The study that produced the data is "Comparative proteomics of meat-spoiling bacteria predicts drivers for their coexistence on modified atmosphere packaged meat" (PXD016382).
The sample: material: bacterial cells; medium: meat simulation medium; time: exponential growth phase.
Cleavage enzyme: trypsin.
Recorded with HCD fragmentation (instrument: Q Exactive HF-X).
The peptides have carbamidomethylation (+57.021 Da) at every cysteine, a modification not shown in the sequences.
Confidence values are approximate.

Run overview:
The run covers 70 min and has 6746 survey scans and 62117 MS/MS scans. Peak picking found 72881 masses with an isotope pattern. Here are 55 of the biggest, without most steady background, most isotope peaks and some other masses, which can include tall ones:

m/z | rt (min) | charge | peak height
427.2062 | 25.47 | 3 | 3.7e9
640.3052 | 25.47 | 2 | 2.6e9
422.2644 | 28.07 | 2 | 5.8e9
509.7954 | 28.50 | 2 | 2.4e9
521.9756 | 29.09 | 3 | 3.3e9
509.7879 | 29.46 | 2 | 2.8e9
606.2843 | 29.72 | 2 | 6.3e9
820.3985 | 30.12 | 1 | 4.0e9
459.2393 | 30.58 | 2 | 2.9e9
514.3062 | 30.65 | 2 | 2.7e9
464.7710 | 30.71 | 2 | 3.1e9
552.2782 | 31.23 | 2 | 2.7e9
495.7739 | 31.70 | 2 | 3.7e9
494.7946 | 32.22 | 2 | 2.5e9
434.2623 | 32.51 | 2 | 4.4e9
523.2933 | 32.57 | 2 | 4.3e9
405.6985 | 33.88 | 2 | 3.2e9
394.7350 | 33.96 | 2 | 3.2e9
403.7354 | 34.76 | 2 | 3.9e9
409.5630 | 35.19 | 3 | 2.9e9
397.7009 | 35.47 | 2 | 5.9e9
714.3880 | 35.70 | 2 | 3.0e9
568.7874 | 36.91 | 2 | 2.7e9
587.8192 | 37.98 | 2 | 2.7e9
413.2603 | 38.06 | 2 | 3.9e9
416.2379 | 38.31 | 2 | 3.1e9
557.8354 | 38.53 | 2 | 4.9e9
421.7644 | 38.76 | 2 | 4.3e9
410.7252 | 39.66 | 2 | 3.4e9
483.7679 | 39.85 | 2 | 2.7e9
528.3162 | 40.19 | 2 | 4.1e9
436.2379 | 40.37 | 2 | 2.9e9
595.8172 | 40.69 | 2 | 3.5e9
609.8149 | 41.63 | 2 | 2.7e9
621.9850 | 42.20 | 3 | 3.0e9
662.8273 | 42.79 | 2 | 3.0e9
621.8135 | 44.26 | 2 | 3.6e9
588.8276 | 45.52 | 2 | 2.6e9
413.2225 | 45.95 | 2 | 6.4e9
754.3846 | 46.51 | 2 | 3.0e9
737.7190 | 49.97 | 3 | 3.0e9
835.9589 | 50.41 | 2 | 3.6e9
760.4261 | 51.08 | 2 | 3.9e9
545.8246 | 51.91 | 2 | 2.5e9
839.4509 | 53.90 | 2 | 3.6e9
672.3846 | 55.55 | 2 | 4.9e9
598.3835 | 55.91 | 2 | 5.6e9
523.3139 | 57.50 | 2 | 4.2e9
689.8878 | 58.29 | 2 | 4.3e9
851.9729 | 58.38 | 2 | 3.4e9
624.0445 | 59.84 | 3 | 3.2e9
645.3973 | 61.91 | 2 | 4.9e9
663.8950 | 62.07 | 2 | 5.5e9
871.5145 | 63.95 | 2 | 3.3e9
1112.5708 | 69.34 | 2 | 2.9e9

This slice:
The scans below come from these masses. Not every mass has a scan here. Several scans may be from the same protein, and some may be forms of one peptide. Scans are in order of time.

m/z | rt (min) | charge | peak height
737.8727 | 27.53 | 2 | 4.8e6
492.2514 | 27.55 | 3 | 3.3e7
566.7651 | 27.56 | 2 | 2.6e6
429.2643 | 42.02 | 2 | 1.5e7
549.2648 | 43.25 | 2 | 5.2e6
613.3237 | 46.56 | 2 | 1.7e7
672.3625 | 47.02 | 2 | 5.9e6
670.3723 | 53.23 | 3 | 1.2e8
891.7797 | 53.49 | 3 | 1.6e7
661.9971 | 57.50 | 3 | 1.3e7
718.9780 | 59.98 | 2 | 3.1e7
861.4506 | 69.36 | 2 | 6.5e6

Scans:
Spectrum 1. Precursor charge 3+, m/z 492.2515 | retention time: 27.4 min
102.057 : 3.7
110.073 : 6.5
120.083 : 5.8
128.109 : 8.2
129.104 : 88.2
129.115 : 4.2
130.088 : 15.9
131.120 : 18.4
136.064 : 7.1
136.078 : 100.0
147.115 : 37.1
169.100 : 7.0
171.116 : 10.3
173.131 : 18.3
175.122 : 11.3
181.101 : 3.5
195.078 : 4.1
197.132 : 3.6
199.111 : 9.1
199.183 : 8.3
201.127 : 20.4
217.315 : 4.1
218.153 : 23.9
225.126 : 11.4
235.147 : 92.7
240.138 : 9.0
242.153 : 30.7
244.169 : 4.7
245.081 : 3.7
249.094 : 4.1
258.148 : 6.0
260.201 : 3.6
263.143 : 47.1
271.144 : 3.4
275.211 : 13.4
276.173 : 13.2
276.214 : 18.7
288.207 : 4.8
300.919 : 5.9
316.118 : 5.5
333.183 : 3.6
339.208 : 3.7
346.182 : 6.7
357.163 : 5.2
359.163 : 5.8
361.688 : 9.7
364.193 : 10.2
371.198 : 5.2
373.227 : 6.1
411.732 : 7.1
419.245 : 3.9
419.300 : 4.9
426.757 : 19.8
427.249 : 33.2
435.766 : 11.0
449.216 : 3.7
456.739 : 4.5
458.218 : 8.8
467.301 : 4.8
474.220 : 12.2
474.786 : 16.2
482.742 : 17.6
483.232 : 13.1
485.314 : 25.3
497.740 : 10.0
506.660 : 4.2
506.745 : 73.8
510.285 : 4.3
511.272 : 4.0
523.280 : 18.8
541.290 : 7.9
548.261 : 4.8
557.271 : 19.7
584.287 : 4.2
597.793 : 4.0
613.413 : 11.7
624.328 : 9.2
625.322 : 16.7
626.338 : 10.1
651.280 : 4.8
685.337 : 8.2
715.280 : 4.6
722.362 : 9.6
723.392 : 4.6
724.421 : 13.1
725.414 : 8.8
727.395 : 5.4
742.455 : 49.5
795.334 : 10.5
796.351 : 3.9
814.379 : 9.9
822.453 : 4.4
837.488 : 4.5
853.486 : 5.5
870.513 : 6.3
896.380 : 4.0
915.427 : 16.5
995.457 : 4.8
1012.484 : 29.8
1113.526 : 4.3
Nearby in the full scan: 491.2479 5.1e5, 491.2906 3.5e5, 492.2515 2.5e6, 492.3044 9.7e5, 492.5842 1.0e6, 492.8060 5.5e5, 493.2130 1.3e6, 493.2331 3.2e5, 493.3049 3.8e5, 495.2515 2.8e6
Peptide candidates:
  VYVTPTETNHDAK: high, 99%
Protein: Putative gluconeogenesis factor (CKN69_00490, A0A5F0MHS6)
What each peak is: 136.08 is immonium Y, 235.15 is a2, 129.10 is y1-H2O, 506.75 is y9++, 263.14 is b2, 147.12 is y1, 1012.48 is y9, 218.15 is y2, 201.13 is y2-NH3, 557.27 is y10++, 915.43 is y8, 130.09 is y1-NH3, 171.12 is int. TP-CO, 364.19 is int. YVT, 497.74 is y9-H2O++, 814.38 is y7, 199.11 is int. TP, 458.22 is y8++, 685.34 is y6, 346.18 is int. YVT-H2O, 110.07 is immonium H, 995.46 is y9-NH3, 548.26 is y10-H2O++, 1113.53 is y10, 584.29 is y5, 449.22 is y8-H2O++, 102.06 is immonium E, 333.18 is y3, 181.10 is int. TP-H2O

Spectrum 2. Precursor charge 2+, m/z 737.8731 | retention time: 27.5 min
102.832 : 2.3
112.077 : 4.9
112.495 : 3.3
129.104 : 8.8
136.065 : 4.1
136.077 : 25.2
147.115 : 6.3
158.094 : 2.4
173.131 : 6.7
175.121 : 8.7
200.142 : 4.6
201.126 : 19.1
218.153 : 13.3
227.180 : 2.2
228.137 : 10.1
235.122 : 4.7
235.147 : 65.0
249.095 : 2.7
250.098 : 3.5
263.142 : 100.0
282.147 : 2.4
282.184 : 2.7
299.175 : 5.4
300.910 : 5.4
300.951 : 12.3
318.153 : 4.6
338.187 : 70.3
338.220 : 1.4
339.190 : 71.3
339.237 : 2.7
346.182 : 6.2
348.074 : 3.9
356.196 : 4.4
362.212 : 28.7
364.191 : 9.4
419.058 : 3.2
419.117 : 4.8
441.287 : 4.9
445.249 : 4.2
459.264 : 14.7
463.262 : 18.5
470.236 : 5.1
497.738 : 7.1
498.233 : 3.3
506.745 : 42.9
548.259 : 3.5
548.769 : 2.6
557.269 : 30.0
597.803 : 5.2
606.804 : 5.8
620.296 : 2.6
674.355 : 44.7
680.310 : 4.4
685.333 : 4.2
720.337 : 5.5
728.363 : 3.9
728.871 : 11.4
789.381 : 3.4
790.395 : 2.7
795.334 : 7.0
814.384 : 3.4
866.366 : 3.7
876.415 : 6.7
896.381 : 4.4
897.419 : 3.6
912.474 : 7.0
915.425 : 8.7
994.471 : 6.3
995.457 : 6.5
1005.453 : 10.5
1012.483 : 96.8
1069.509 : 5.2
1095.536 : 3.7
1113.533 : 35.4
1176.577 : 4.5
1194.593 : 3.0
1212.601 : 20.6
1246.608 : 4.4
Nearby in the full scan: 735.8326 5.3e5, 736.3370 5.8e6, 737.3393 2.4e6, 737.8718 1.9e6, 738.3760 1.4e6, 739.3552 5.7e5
Same neutral mass as scan 1, in a different charge state and at about the same time. The peaks in common include scan 1's y2, y6, y7, y8, y9, y9++, y10 and y10++.
Peptide candidates:
  VYVTPTETNHDAK: high, 99%
Protein: Putative gluconeogenesis factor (CKN69_00490, A0A5F0MHS6)
What each peak is: 263.14 is b2, 1012.48 is y9, 235.15 is a2, 506.75 is y9++, 1113.53 is y10, 557.27 is y10++, 362.21 is b3, 136.08 is immonium Y, 1212.60 is y11, 201.13 is y2-NH3, 463.26 is b4, 218.15 is y2, 728.87 is precursor-H2O++, 364.19 is int. YVT, 129.10 is y1-H2O, 915.43 is y8, 497.74 is y9-H2O++, 995.46 is y9-NH3, 147.12 is y1, 994.47 is y9-H2O, 346.18 is int. YVT-H2O, 606.80 is y11++, 597.80 is y11-H2O++, 200.14 is y2-H2O, 680.31 is int. PTETNH, 685.33 is y6, 445.25 is b4-H2O, 897.42 is y8-H2O, 548.26 is y10-H2O++, 814.38 is y7, 498.23 is y9-NH3++, 1194.59 is y11-H2O, 620.30 is b11-H2O++

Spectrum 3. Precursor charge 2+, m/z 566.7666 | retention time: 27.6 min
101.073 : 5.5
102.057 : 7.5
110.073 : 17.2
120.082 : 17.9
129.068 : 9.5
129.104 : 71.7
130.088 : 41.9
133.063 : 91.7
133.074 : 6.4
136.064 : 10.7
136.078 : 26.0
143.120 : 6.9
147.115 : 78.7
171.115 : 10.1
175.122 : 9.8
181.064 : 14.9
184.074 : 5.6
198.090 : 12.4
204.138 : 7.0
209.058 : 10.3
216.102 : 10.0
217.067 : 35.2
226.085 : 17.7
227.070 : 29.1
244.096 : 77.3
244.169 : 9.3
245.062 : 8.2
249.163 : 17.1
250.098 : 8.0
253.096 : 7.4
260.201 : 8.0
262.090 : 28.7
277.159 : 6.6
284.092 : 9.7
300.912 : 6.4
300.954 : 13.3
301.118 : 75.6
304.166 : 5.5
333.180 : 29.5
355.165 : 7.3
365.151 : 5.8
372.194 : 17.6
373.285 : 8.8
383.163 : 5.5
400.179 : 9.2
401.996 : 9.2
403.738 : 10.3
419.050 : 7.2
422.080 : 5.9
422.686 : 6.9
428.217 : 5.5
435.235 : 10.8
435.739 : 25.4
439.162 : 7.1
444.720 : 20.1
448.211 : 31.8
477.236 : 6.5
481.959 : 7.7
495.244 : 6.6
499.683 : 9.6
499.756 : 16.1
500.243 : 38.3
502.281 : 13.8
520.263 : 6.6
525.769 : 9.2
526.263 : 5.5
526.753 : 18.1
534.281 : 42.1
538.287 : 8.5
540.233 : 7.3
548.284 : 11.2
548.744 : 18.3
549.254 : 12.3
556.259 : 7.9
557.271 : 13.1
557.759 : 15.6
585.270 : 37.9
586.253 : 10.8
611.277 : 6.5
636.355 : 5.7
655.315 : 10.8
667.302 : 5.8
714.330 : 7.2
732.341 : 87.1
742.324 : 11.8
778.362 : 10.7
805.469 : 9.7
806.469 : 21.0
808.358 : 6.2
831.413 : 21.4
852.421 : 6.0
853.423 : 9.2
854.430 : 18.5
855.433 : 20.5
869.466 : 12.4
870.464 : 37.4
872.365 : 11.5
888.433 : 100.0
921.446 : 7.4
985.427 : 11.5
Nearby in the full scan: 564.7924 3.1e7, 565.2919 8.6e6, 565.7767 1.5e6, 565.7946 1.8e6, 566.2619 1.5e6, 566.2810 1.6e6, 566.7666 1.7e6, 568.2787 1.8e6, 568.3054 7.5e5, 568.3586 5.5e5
Peptide candidates:
  DQGVFHDGEK as its M+1 isotope: high, 99%
Protein: Putative gluconeogenesis factor (CKN69_00490, A0A5F0MHS6)
What each peak is: 888.43 is y8, 732.34 is y6, 147.12 is y1, 244.10 is b2, 301.12 is b3, 129.10 is y1-H2O, 130.09 is y1-NH3, 585.27 is y5, 448.21 is y4, 333.18 is y3, 227.07 is b2-NH3, 831.41 is y7, 444.72 is y8++, 120.08 is immonium F, 226.09 is b2-H2O, 110.07 is immonium H, 216.10 is a2, 284.09 is b3-NH3, 400.18 is b7++, 102.06 is immonium E, 714.33 is y6-H2O, 439.16 is int. HDGE, 383.16 is b4-NH3, 101.07 is immonium Q

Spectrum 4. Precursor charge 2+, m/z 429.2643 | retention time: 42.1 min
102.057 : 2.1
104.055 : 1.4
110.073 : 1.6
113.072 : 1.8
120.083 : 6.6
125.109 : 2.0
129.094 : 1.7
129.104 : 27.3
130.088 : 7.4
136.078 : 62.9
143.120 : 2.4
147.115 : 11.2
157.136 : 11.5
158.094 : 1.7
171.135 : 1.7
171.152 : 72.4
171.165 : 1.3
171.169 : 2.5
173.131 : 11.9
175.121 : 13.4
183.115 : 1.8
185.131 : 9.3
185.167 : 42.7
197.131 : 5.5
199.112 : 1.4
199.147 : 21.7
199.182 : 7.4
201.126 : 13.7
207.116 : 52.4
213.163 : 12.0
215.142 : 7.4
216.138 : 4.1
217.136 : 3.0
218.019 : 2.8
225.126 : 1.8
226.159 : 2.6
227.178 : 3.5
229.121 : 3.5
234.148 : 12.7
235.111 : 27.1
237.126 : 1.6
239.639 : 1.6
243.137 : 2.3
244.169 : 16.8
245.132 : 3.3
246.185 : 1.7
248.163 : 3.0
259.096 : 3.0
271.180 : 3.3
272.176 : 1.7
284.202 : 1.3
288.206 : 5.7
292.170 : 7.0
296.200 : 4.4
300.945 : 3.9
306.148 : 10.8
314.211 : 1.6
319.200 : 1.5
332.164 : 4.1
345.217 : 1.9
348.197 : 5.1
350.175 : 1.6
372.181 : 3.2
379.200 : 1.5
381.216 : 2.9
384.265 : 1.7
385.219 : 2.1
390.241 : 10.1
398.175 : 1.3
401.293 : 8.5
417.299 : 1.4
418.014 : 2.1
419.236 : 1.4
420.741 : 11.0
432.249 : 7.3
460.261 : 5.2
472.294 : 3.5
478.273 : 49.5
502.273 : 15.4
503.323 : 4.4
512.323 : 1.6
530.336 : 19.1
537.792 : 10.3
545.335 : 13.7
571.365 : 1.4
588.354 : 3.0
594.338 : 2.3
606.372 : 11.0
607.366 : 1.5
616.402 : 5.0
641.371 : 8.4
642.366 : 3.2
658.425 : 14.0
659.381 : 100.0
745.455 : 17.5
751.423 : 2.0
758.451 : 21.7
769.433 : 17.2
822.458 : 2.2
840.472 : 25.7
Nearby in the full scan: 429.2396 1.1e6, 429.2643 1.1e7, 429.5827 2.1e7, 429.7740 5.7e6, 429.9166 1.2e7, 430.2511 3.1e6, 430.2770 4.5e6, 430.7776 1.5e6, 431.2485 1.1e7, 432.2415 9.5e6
Peptide candidates:
  VVEELLR: high, 99%
Protein: Putative gluconeogenesis factor (CKN69_00490, A0A5F0MHS6)
What each peak is: 659.38 is y5, 171.15 is a2, 199.15 is b2, 758.45 is y6, 530.34 is y4, 175.12 is y1, 401.29 is y3, 641.37 is y5-H2O, 288.21 is y2, 271.18 is y2-NH3, 372.18 is int. EEL, 102.06 is immonium E, 158.09 is y1-NH3, 384.27 is y3-NH3, 512.32 is y4-H2O
Probably co-isolated: VLAYAYKPFSK, charge 3, m/z 429.58; its peaks: 147.12 is y1, 213.16 is b2, 234.15 is y2, 284.20 is b3, 381.22 is y3, 478.27 is y4, 606.37 is y5, 769.43 is y6, 840.47 is y7

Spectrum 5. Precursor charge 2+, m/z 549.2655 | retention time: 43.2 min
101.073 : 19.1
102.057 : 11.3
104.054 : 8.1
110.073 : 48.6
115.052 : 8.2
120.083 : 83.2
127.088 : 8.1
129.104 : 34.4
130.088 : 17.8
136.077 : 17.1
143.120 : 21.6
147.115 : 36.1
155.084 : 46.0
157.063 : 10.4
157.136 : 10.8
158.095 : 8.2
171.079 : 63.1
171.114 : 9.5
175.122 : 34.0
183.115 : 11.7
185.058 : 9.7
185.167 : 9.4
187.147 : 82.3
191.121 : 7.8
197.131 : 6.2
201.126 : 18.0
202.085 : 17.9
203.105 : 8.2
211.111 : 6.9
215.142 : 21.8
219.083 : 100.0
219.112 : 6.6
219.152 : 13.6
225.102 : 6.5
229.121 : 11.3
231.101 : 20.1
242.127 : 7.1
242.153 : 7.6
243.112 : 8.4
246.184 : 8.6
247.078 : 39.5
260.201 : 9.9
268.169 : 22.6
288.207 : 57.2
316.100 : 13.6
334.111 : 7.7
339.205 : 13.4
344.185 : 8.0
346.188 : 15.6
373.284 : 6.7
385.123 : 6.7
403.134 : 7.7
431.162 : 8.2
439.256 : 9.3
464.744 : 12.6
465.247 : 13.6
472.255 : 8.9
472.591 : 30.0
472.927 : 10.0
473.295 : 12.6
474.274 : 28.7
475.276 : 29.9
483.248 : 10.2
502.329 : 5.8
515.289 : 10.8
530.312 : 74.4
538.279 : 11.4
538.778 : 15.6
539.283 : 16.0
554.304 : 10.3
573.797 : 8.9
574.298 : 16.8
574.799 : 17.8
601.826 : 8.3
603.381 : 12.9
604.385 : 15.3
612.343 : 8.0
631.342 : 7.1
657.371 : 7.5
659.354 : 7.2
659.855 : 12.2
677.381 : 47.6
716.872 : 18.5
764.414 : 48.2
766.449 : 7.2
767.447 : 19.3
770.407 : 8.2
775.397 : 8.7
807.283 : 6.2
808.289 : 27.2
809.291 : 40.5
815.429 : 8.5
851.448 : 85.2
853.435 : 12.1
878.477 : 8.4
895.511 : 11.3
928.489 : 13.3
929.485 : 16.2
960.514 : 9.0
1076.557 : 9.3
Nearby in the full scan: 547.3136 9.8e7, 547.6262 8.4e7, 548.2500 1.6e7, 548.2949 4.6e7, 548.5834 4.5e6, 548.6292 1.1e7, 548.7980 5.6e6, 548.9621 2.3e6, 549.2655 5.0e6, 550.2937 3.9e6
Peptide candidates:
  DMSSFGGQLR: fairly high, 95%
Protein: Bax inhibitor-1/YccA family protein (MX635_09905, A0AAW8RAB8)
What each peak is: 219.08 is a2, 851.45 is y8, 120.08 is immonium F, 530.31 is y5, 288.21 is y2, 764.41 is y7, 677.38 is y6, 247.08 is b2, 175.12 is y1, 101.07 is immonium Q, 316.10 is b3-H2O, 243.11 is int. GGQ, 158.10 is y1-NH3, 104.05 is immonium M, 403.13 is b4-H2O, 334.11 is b3
Probably co-isolated: SNQYTELLK, charge 2, m/z 548.30; its peaks: 147.12 is y1, 202.09 is b2, 260.20 is y2, 373.28 is y3, 502.33 is y4, 603.38 is y5, 766.45 is y6

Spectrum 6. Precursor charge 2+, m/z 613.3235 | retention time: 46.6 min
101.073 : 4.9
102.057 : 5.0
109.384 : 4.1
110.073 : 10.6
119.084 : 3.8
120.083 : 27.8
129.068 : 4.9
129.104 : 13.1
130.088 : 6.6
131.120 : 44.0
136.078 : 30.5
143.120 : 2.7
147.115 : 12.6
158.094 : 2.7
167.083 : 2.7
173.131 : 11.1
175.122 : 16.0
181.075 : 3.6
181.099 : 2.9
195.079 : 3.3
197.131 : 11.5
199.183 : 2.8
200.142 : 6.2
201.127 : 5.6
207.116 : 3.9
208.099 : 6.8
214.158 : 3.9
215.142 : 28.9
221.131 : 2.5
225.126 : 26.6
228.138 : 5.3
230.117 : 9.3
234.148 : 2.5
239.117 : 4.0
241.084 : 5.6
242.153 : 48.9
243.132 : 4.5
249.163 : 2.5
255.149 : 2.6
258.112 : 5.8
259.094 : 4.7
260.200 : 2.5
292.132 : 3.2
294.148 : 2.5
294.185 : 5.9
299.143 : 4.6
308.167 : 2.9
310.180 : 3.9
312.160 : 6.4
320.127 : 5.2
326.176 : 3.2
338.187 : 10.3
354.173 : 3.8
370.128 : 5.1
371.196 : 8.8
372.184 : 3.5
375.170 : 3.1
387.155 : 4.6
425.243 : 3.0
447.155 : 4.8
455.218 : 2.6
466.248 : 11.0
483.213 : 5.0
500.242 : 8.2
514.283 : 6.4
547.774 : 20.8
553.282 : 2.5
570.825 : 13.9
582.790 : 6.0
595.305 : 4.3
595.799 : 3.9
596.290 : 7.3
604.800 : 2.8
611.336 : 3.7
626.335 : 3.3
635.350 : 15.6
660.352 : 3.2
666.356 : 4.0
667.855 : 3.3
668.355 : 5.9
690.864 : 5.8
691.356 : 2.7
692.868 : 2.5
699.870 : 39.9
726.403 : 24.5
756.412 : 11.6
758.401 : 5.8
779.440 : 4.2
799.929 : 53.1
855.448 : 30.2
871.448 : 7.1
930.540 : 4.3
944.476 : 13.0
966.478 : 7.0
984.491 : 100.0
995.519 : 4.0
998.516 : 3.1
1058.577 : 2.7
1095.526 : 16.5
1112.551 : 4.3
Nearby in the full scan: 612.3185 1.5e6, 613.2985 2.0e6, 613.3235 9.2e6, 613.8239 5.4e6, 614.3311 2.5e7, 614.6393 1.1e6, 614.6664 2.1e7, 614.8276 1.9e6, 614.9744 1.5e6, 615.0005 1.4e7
Peptide candidates:
  LQEEIFQYR: high, 99%
Protein: Putative gluconeogenesis factor (CKN69_00490, A0A5F0MHS6)
What each peak is: 984.49 is y7, 242.15 is b2, 136.08 is immonium Y, 855.45 is y6, 120.08 is immonium F, 225.13 is b2-NH3, 726.40 is y5, 547.77 is y8-H2O++, 1095.53 is y8-NH3, 175.12 is y1, 466.25 is y3, 338.19 is y2, 230.12 is int. QE-CO, 371.20 is b3, 500.24 is b4, 966.48 is y7-H2O, 258.11 is int. QE, 241.08 is int. EE-H2O, 102.06 is immonium E, 483.21 is b4-NH3, 101.07 is immonium Q, 259.09 is int. EE, 387.16 is int. QEE, 595.31 is y4-H2O, 1112.55 is y8, 214.16 is a2, 354.17 is b3-NH3, 372.18 is int. EEI, 292.13 is int. QY, 158.09 is y1-NH3

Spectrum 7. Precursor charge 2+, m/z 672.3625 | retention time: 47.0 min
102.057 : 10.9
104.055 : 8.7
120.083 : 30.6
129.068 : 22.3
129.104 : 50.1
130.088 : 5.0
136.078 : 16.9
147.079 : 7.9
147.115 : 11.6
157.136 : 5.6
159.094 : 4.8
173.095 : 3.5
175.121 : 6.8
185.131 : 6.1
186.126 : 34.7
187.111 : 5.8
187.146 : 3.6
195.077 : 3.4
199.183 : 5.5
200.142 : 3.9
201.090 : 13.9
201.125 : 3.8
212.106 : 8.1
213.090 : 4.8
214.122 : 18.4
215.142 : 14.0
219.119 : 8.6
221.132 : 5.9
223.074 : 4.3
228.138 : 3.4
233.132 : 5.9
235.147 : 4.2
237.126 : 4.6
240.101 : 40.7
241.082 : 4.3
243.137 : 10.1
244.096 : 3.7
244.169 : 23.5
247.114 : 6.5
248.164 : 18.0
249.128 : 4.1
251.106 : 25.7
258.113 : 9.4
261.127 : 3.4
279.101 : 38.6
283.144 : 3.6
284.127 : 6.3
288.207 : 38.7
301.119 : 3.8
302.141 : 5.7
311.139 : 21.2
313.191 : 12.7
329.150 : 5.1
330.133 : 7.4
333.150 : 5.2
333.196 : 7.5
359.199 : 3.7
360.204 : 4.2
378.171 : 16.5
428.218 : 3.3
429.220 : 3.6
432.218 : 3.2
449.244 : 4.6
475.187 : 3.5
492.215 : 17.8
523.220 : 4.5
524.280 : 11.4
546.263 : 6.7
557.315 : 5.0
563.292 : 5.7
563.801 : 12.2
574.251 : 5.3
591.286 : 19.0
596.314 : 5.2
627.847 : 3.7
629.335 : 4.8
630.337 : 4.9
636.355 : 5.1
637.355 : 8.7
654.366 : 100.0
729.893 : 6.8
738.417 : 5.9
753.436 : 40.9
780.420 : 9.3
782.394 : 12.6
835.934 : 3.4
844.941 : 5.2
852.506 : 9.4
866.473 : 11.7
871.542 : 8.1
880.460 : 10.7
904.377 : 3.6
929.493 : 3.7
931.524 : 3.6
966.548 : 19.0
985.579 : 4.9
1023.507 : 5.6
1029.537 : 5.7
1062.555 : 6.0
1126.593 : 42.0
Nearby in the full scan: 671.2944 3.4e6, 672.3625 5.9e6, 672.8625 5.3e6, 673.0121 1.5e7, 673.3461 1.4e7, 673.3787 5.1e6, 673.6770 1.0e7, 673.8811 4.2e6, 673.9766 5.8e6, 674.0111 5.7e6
Peptide candidates:
  DYVNVVPPGDIR: high, 99%
Protein: Putative gluconeogenesis factor (CKN69_00490, A0A5F0MHS6)
What each peak is: 654.37 is y6, 753.44 is y7, 288.21 is y2, 279.10 is b2, 251.11 is a2, 591.29 is b5, 966.55 is y9, 492.22 is b4, 136.08 is immonium Y, 378.17 is b3, 313.19 is int. VNV, 852.51 is y8, 175.12 is y1, 563.29 is a5, 636.36 is y6-H2O, 557.32 is y5, 475.19 is b4-NH3
Probably co-isolated: EQAETFGKPYGATIFETK, charge 3, m/z 673.01; its peaks: 147.12 is y1, 248.16 is y2, 258.11 is b2, 329.15 is b3, 524.28 is y4, 738.42 is y6, 866.47 is y8, 1029.54 is y9, 1126.59 is y10

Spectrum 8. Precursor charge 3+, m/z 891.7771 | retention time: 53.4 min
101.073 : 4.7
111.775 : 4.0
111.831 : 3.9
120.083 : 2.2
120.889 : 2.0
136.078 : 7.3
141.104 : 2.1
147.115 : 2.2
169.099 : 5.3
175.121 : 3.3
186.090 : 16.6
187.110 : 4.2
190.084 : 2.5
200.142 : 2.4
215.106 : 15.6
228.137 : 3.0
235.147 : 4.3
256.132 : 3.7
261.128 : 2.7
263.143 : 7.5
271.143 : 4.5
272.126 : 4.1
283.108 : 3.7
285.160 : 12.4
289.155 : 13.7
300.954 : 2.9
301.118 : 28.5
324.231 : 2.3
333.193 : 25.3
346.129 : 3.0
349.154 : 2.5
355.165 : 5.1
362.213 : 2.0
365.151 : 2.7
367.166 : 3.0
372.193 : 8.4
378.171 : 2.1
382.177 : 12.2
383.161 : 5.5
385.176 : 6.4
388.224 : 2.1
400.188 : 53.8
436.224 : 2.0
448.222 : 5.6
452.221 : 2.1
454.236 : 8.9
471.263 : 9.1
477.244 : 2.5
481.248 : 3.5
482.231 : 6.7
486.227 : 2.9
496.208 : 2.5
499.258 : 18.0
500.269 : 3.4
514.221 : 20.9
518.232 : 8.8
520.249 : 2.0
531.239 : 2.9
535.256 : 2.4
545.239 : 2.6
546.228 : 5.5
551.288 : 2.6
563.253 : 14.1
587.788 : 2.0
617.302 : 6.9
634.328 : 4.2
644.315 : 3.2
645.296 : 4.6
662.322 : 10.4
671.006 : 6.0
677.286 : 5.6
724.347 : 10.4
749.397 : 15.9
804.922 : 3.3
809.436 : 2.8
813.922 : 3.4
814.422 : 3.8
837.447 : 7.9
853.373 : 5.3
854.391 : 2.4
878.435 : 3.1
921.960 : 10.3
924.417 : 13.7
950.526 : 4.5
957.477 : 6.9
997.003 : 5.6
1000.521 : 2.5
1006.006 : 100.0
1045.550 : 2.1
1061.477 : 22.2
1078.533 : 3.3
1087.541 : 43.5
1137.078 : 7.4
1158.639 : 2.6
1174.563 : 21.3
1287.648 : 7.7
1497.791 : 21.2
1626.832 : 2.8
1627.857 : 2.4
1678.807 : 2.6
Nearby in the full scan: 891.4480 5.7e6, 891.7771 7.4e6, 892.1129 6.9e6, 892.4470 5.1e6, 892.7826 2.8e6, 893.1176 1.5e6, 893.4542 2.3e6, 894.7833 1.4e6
Peptide candidates:
  VDGQVYPASEEPLILHAEFEDGTR as its M+1 isotope: high, 99%
Protein: Putative gluconeogenesis factor (CKN69_00490, A0A5F0MHS6)
What each peak is: 1006.01 is y18++, 400.19 is b4, 1087.54 is y19++, 301.12 is int. DGQ, 333.19 is y3, 1061.48 is y9, 1174.56 is y10, 1497.79 is y13, 514.22 is int. PASEE, 499.26 is b5, 186.09 is int. GQ, 749.40 is y13++, 215.11 is b2, 924.42 is y8, 285.16 is int. GQV, 382.18 is b4-H2O, 662.32 is b6, 921.96 is y16++, 471.26 is a5, 372.19 is a4, 1287.65 is y11, 263.14 is int. VY, 1137.08 is y20++, 136.08 is immonium Y, 957.48 is y17++, 482.23 is b5-NH3, 385.18 is int. PASE, 448.22 is y4, 997.00 is y18-H2O++, 383.16 is b4-NH3, 169.10 is int. PA, 853.37 is y7, 101.07 is immonium Q, 645.30 is b6-NH3, 235.15 is int. VY-CO, 187.11 is a2, 634.33 is a6, 272.13 is b3, 814.42 is y14++ 13C, 256.13 is int. PAS, 481.25 is b5-H2O, 813.92 is y14++, 1078.53 is y19-H2O++, 804.92 is y14-H2O++, 175.12 is y1, 644.32 is b6-H2O, 878.44 is y15++, 228.14 is int. QV, 346.13 is int. SEE, 531.24 is y9++, 1626.83 is y14, 261.13 is int. YP, 200.14 is int. QV-CO, 324.23 is int. PLI, 120.08 is immonium F, 141.10 is int. PA-CO, 587.79 is y10++

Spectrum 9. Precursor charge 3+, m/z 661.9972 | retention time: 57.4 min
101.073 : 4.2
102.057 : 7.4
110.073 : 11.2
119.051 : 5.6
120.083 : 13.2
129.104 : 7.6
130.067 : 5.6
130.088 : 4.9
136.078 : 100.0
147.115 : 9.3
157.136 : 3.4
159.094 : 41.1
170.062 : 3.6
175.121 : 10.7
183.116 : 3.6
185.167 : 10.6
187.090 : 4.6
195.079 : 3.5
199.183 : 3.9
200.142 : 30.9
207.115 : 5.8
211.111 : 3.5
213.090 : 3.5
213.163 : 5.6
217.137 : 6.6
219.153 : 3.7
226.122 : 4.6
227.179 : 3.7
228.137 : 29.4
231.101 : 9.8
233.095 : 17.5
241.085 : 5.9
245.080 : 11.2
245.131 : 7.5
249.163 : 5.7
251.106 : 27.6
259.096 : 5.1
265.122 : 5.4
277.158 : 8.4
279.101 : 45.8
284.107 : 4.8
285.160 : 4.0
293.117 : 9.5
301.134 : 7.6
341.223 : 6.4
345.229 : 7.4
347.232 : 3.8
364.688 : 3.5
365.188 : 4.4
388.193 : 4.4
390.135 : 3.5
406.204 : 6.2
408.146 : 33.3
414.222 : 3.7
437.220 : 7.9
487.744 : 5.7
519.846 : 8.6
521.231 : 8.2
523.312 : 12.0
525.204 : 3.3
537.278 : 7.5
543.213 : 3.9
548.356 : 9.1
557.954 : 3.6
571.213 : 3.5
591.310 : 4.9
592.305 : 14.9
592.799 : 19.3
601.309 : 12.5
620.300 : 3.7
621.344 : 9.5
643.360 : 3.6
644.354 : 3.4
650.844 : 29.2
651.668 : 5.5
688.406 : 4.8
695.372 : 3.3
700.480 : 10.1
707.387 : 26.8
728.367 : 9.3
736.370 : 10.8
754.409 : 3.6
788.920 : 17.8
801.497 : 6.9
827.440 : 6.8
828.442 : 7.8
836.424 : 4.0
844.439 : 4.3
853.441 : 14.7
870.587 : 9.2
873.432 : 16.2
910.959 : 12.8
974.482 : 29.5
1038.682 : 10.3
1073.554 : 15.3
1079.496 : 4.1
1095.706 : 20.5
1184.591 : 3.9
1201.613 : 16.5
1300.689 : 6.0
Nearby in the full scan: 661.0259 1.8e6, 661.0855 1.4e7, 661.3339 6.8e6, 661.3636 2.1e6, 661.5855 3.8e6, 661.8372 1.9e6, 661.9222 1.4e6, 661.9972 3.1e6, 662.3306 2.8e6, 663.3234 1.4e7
Peptide candidates:
  YDEYLVQVTHDFEGLR: high, 99%
Protein: Putative gluconeogenesis factor (CKN69_00490, A0A5F0MHS6)
What each peak is: 136.08 is immonium Y, 279.10 is b2, 408.15 is b3, 200.14 is int. VQ-CO, 974.48 is y8, 228.14 is int. VQ, 650.84 is y11++, 251.11 is a2, 707.39 is y12++, 592.80 is y10-NH3++, 788.92 is y13++, 1201.61 is y10, 873.43 is y7, 1073.55 is y9, 592.31 is y10-H2O++, 853.44 is y14++, 120.08 is immonium F, 910.96 is y15++, 601.31 is y10++, 110.07 is immonium H, 245.08 is int. DE, 736.37 is y6, 175.12 is y1, 185.17 is int. LV-CO, 293.12 is int. EY, 621.34 is y5, 277.16 is int. YL, 521.23 is int. DEYL, 437.22 is y7++, 537.28 is y9++, 345.23 is y3, 102.06 is immonium E, 341.22 is int. LVQ, 406.20 is int. EYL, 1300.69 is y11, 487.74 is y8++, 249.16 is int. YL-CO, 213.16 is int. LV, 265.12 is int. EY-CO, 388.19 is int. EYL-H2O, 844.44 is y14-H2O++, 101.07 is immonium Q, 543.21 is a4, 1184.59 is y10-NH3, 571.21 is b4, 390.14 is b3-H2O

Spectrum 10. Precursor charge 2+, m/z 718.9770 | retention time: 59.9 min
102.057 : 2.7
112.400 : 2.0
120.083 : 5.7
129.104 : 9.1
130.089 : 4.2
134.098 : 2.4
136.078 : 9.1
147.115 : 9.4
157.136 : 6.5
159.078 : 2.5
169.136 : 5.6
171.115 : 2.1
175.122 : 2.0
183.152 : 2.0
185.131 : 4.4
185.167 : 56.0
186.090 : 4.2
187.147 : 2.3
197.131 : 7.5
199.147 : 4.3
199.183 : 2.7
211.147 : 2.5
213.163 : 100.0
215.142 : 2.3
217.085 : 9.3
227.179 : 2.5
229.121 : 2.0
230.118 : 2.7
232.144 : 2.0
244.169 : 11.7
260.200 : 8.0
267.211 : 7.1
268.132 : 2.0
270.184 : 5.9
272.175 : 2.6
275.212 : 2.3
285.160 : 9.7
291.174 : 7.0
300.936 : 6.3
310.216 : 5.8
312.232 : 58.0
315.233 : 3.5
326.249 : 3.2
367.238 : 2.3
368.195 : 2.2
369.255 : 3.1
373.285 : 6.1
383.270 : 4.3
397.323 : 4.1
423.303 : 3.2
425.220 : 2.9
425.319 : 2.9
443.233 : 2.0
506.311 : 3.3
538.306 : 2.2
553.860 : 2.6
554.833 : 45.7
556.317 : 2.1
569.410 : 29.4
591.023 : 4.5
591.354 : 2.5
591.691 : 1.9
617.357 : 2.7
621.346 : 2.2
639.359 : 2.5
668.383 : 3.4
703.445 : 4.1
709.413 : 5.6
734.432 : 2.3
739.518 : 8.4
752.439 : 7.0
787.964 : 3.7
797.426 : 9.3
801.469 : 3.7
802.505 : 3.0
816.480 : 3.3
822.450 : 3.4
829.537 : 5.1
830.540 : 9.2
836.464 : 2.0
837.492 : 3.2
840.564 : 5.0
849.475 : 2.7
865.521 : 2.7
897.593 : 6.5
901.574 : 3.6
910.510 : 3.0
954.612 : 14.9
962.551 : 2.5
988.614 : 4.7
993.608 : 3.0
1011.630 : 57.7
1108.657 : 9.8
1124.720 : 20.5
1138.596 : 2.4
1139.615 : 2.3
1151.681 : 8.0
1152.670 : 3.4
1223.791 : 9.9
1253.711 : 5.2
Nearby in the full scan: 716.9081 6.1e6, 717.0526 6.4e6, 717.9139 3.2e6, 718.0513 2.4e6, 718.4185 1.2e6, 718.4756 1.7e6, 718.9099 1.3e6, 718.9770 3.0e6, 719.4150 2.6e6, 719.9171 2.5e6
Peptide candidates:
  IVVLGGGTGLPVILK as its M+1 isotope: high, 99%
Protein: Putative gluconeogenesis factor (CKN69_00490, A0A5F0MHS6)
What each peak is: 213.16 is b2, 312.23 is b3, 1011.63 is y11, 185.17 is a2, 569.41 is y5, 1124.72 is y12, 954.61 is y10, 1223.79 is y13, 285.16 is int. LGGG, 147.12 is y1, 129.10 is y1-H2O, 739.52 is y7, 260.20 is y2, 197.13 is int. PV, 897.59 is y9, 373.29 is y3, 270.18 is int. VLG, 310.22 is int. LPV, 169.14 is int. PV-CO, 840.56 is y8, 199.15 is int. VV, 130.09 is y1-NH3, 397.32 is a4, 326.25 is int. VIL, 423.30 is int. LPVI, 369.26 is int. VVLG, 425.32 is b4, 199.18 is int. IL-CO, 553.86 is y12-H2O++, 159.08 is int. GT, 227.18 is int. IL, 211.15 is int. LP, 367.24 is int. GLPV, 171.12 is int. LG, 183.15 is int. LP-CO

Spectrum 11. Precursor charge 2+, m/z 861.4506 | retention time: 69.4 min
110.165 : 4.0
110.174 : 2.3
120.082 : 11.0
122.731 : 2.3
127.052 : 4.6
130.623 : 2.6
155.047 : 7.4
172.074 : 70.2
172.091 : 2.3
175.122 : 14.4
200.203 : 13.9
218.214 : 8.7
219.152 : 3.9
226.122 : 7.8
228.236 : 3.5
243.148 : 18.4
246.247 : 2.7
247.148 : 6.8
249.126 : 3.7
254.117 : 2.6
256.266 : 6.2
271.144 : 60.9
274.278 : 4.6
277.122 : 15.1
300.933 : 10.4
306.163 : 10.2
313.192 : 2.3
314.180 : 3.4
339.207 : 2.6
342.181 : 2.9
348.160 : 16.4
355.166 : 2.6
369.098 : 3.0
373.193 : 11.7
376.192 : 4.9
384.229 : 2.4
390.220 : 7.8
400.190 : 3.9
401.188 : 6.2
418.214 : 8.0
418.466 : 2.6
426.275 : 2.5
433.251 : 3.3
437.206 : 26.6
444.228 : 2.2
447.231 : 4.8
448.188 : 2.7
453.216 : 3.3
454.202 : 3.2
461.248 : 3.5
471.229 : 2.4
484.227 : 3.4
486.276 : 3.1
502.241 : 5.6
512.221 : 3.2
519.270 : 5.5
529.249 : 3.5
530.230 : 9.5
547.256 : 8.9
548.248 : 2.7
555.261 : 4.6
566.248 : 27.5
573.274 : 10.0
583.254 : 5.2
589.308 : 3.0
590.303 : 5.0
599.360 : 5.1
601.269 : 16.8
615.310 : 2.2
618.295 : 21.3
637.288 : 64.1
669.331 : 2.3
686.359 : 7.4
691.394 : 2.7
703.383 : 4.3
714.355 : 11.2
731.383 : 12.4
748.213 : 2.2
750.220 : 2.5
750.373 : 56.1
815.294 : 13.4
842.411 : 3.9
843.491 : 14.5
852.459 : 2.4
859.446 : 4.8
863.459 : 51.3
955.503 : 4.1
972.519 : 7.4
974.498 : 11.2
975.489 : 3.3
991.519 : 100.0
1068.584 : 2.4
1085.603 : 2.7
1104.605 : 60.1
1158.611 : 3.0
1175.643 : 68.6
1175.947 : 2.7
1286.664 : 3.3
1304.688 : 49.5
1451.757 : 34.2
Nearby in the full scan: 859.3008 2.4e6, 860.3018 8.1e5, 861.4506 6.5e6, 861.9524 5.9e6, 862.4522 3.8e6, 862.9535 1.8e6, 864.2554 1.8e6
Peptide candidates:
  GNVFEAIQLLAEMMR: high, 99%
Protein: Putative gluconeogenesis factor (CKN69_00490, A0A5F0MHS6)
What each peak is: 991.52 is y8, 172.07 is b2, 1175.64 is y10, 637.29 is y5, 271.14 is b3, 1104.61 is y9, 750.37 is y6, 863.46 is y7, 1304.69 is y11, 1451.76 is y12, 566.25 is y4, 437.21 is y3, 618.30 is b6, 243.15 is a3, 601.27 is b6-NH3, 348.16 is int. FEA, 277.12 is int. FE, 175.12 is y1, 731.38 is b7, 974.50 is y8-NH3, 714.36 is b7-NH3, 120.08 is immonium F, 306.16 is y2, 530.23 is b5-NH3, 547.26 is b5, 418.21 is b4, 390.22 is a4, 155.05 is b2-NH3, 972.52 is b9, 247.15 is int. VF, 401.19 is b4-NH3, 590.30 is a6, 376.19 is int. VFE, 859.45 is b8, 447.23 is int. VFEA, 703.38 is a7, 955.50 is b9-NH3, 219.15 is int. VF-CO, 842.41 is b8-NH3, 249.13 is int. FE-CO, 461.25 is int. FEAI, 529.25 is b5-H2O, 1158.61 is y10-NH3, 1085.60 is b10, 254.12 is b3-NH3, 426.28 is int. AIQL, 1068.58 is b10-NH3, 313.19 is int. AIQ

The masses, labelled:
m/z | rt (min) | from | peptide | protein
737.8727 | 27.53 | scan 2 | VYVTPTETNHDAK | Putative gluconeogenesis factor (A0A5F0MHS6)
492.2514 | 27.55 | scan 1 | VYVTPTETNHDAK | Putative gluconeogenesis factor (A0A5F0MHS6)
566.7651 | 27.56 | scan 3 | DQGVFHDGEK as its M+1 isotope | Putative gluconeogenesis factor (A0A5F0MHS6)
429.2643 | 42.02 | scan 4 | VVEELLR | Putative gluconeogenesis factor (A0A5F0MHS6)
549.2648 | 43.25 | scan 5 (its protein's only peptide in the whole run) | DMSSFGGQLR | Bax inhibitor-1/YccA family protein (A0AAW8RAB8) (rests on one peptide)
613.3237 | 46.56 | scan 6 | LQEEIFQYR | Putative gluconeogenesis factor (A0A5F0MHS6)
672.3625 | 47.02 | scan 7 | DYVNVVPPGDIR | Putative gluconeogenesis factor (A0A5F0MHS6)
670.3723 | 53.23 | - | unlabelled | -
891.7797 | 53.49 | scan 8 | VDGQVYPASEEPLILHAEFEDGTR as its M+1 isotope | Putative gluconeogenesis factor (A0A5F0MHS6)
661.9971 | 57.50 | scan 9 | YDEYLVQVTHDFEGLR | Putative gluconeogenesis factor (A0A5F0MHS6)
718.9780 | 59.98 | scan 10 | IVVLGGGTGLPVILK as its M+1 isotope | Putative gluconeogenesis factor (A0A5F0MHS6)
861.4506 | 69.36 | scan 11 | GNVFEAIQLLAEMMR | Putative gluconeogenesis factor (A0A5F0MHS6)

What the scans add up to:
- Scans 1, 2, 3, 4, 6, 7, 8, 9, 10 and 11: 9 peptides of Putative gluconeogenesis factor (CKN69_00490, A0A5F0MHS6). These scans cover residues 12-26, 53-64, 76-84, 110-148, 165-177, 277-292 and 308-324 of its 331 residues.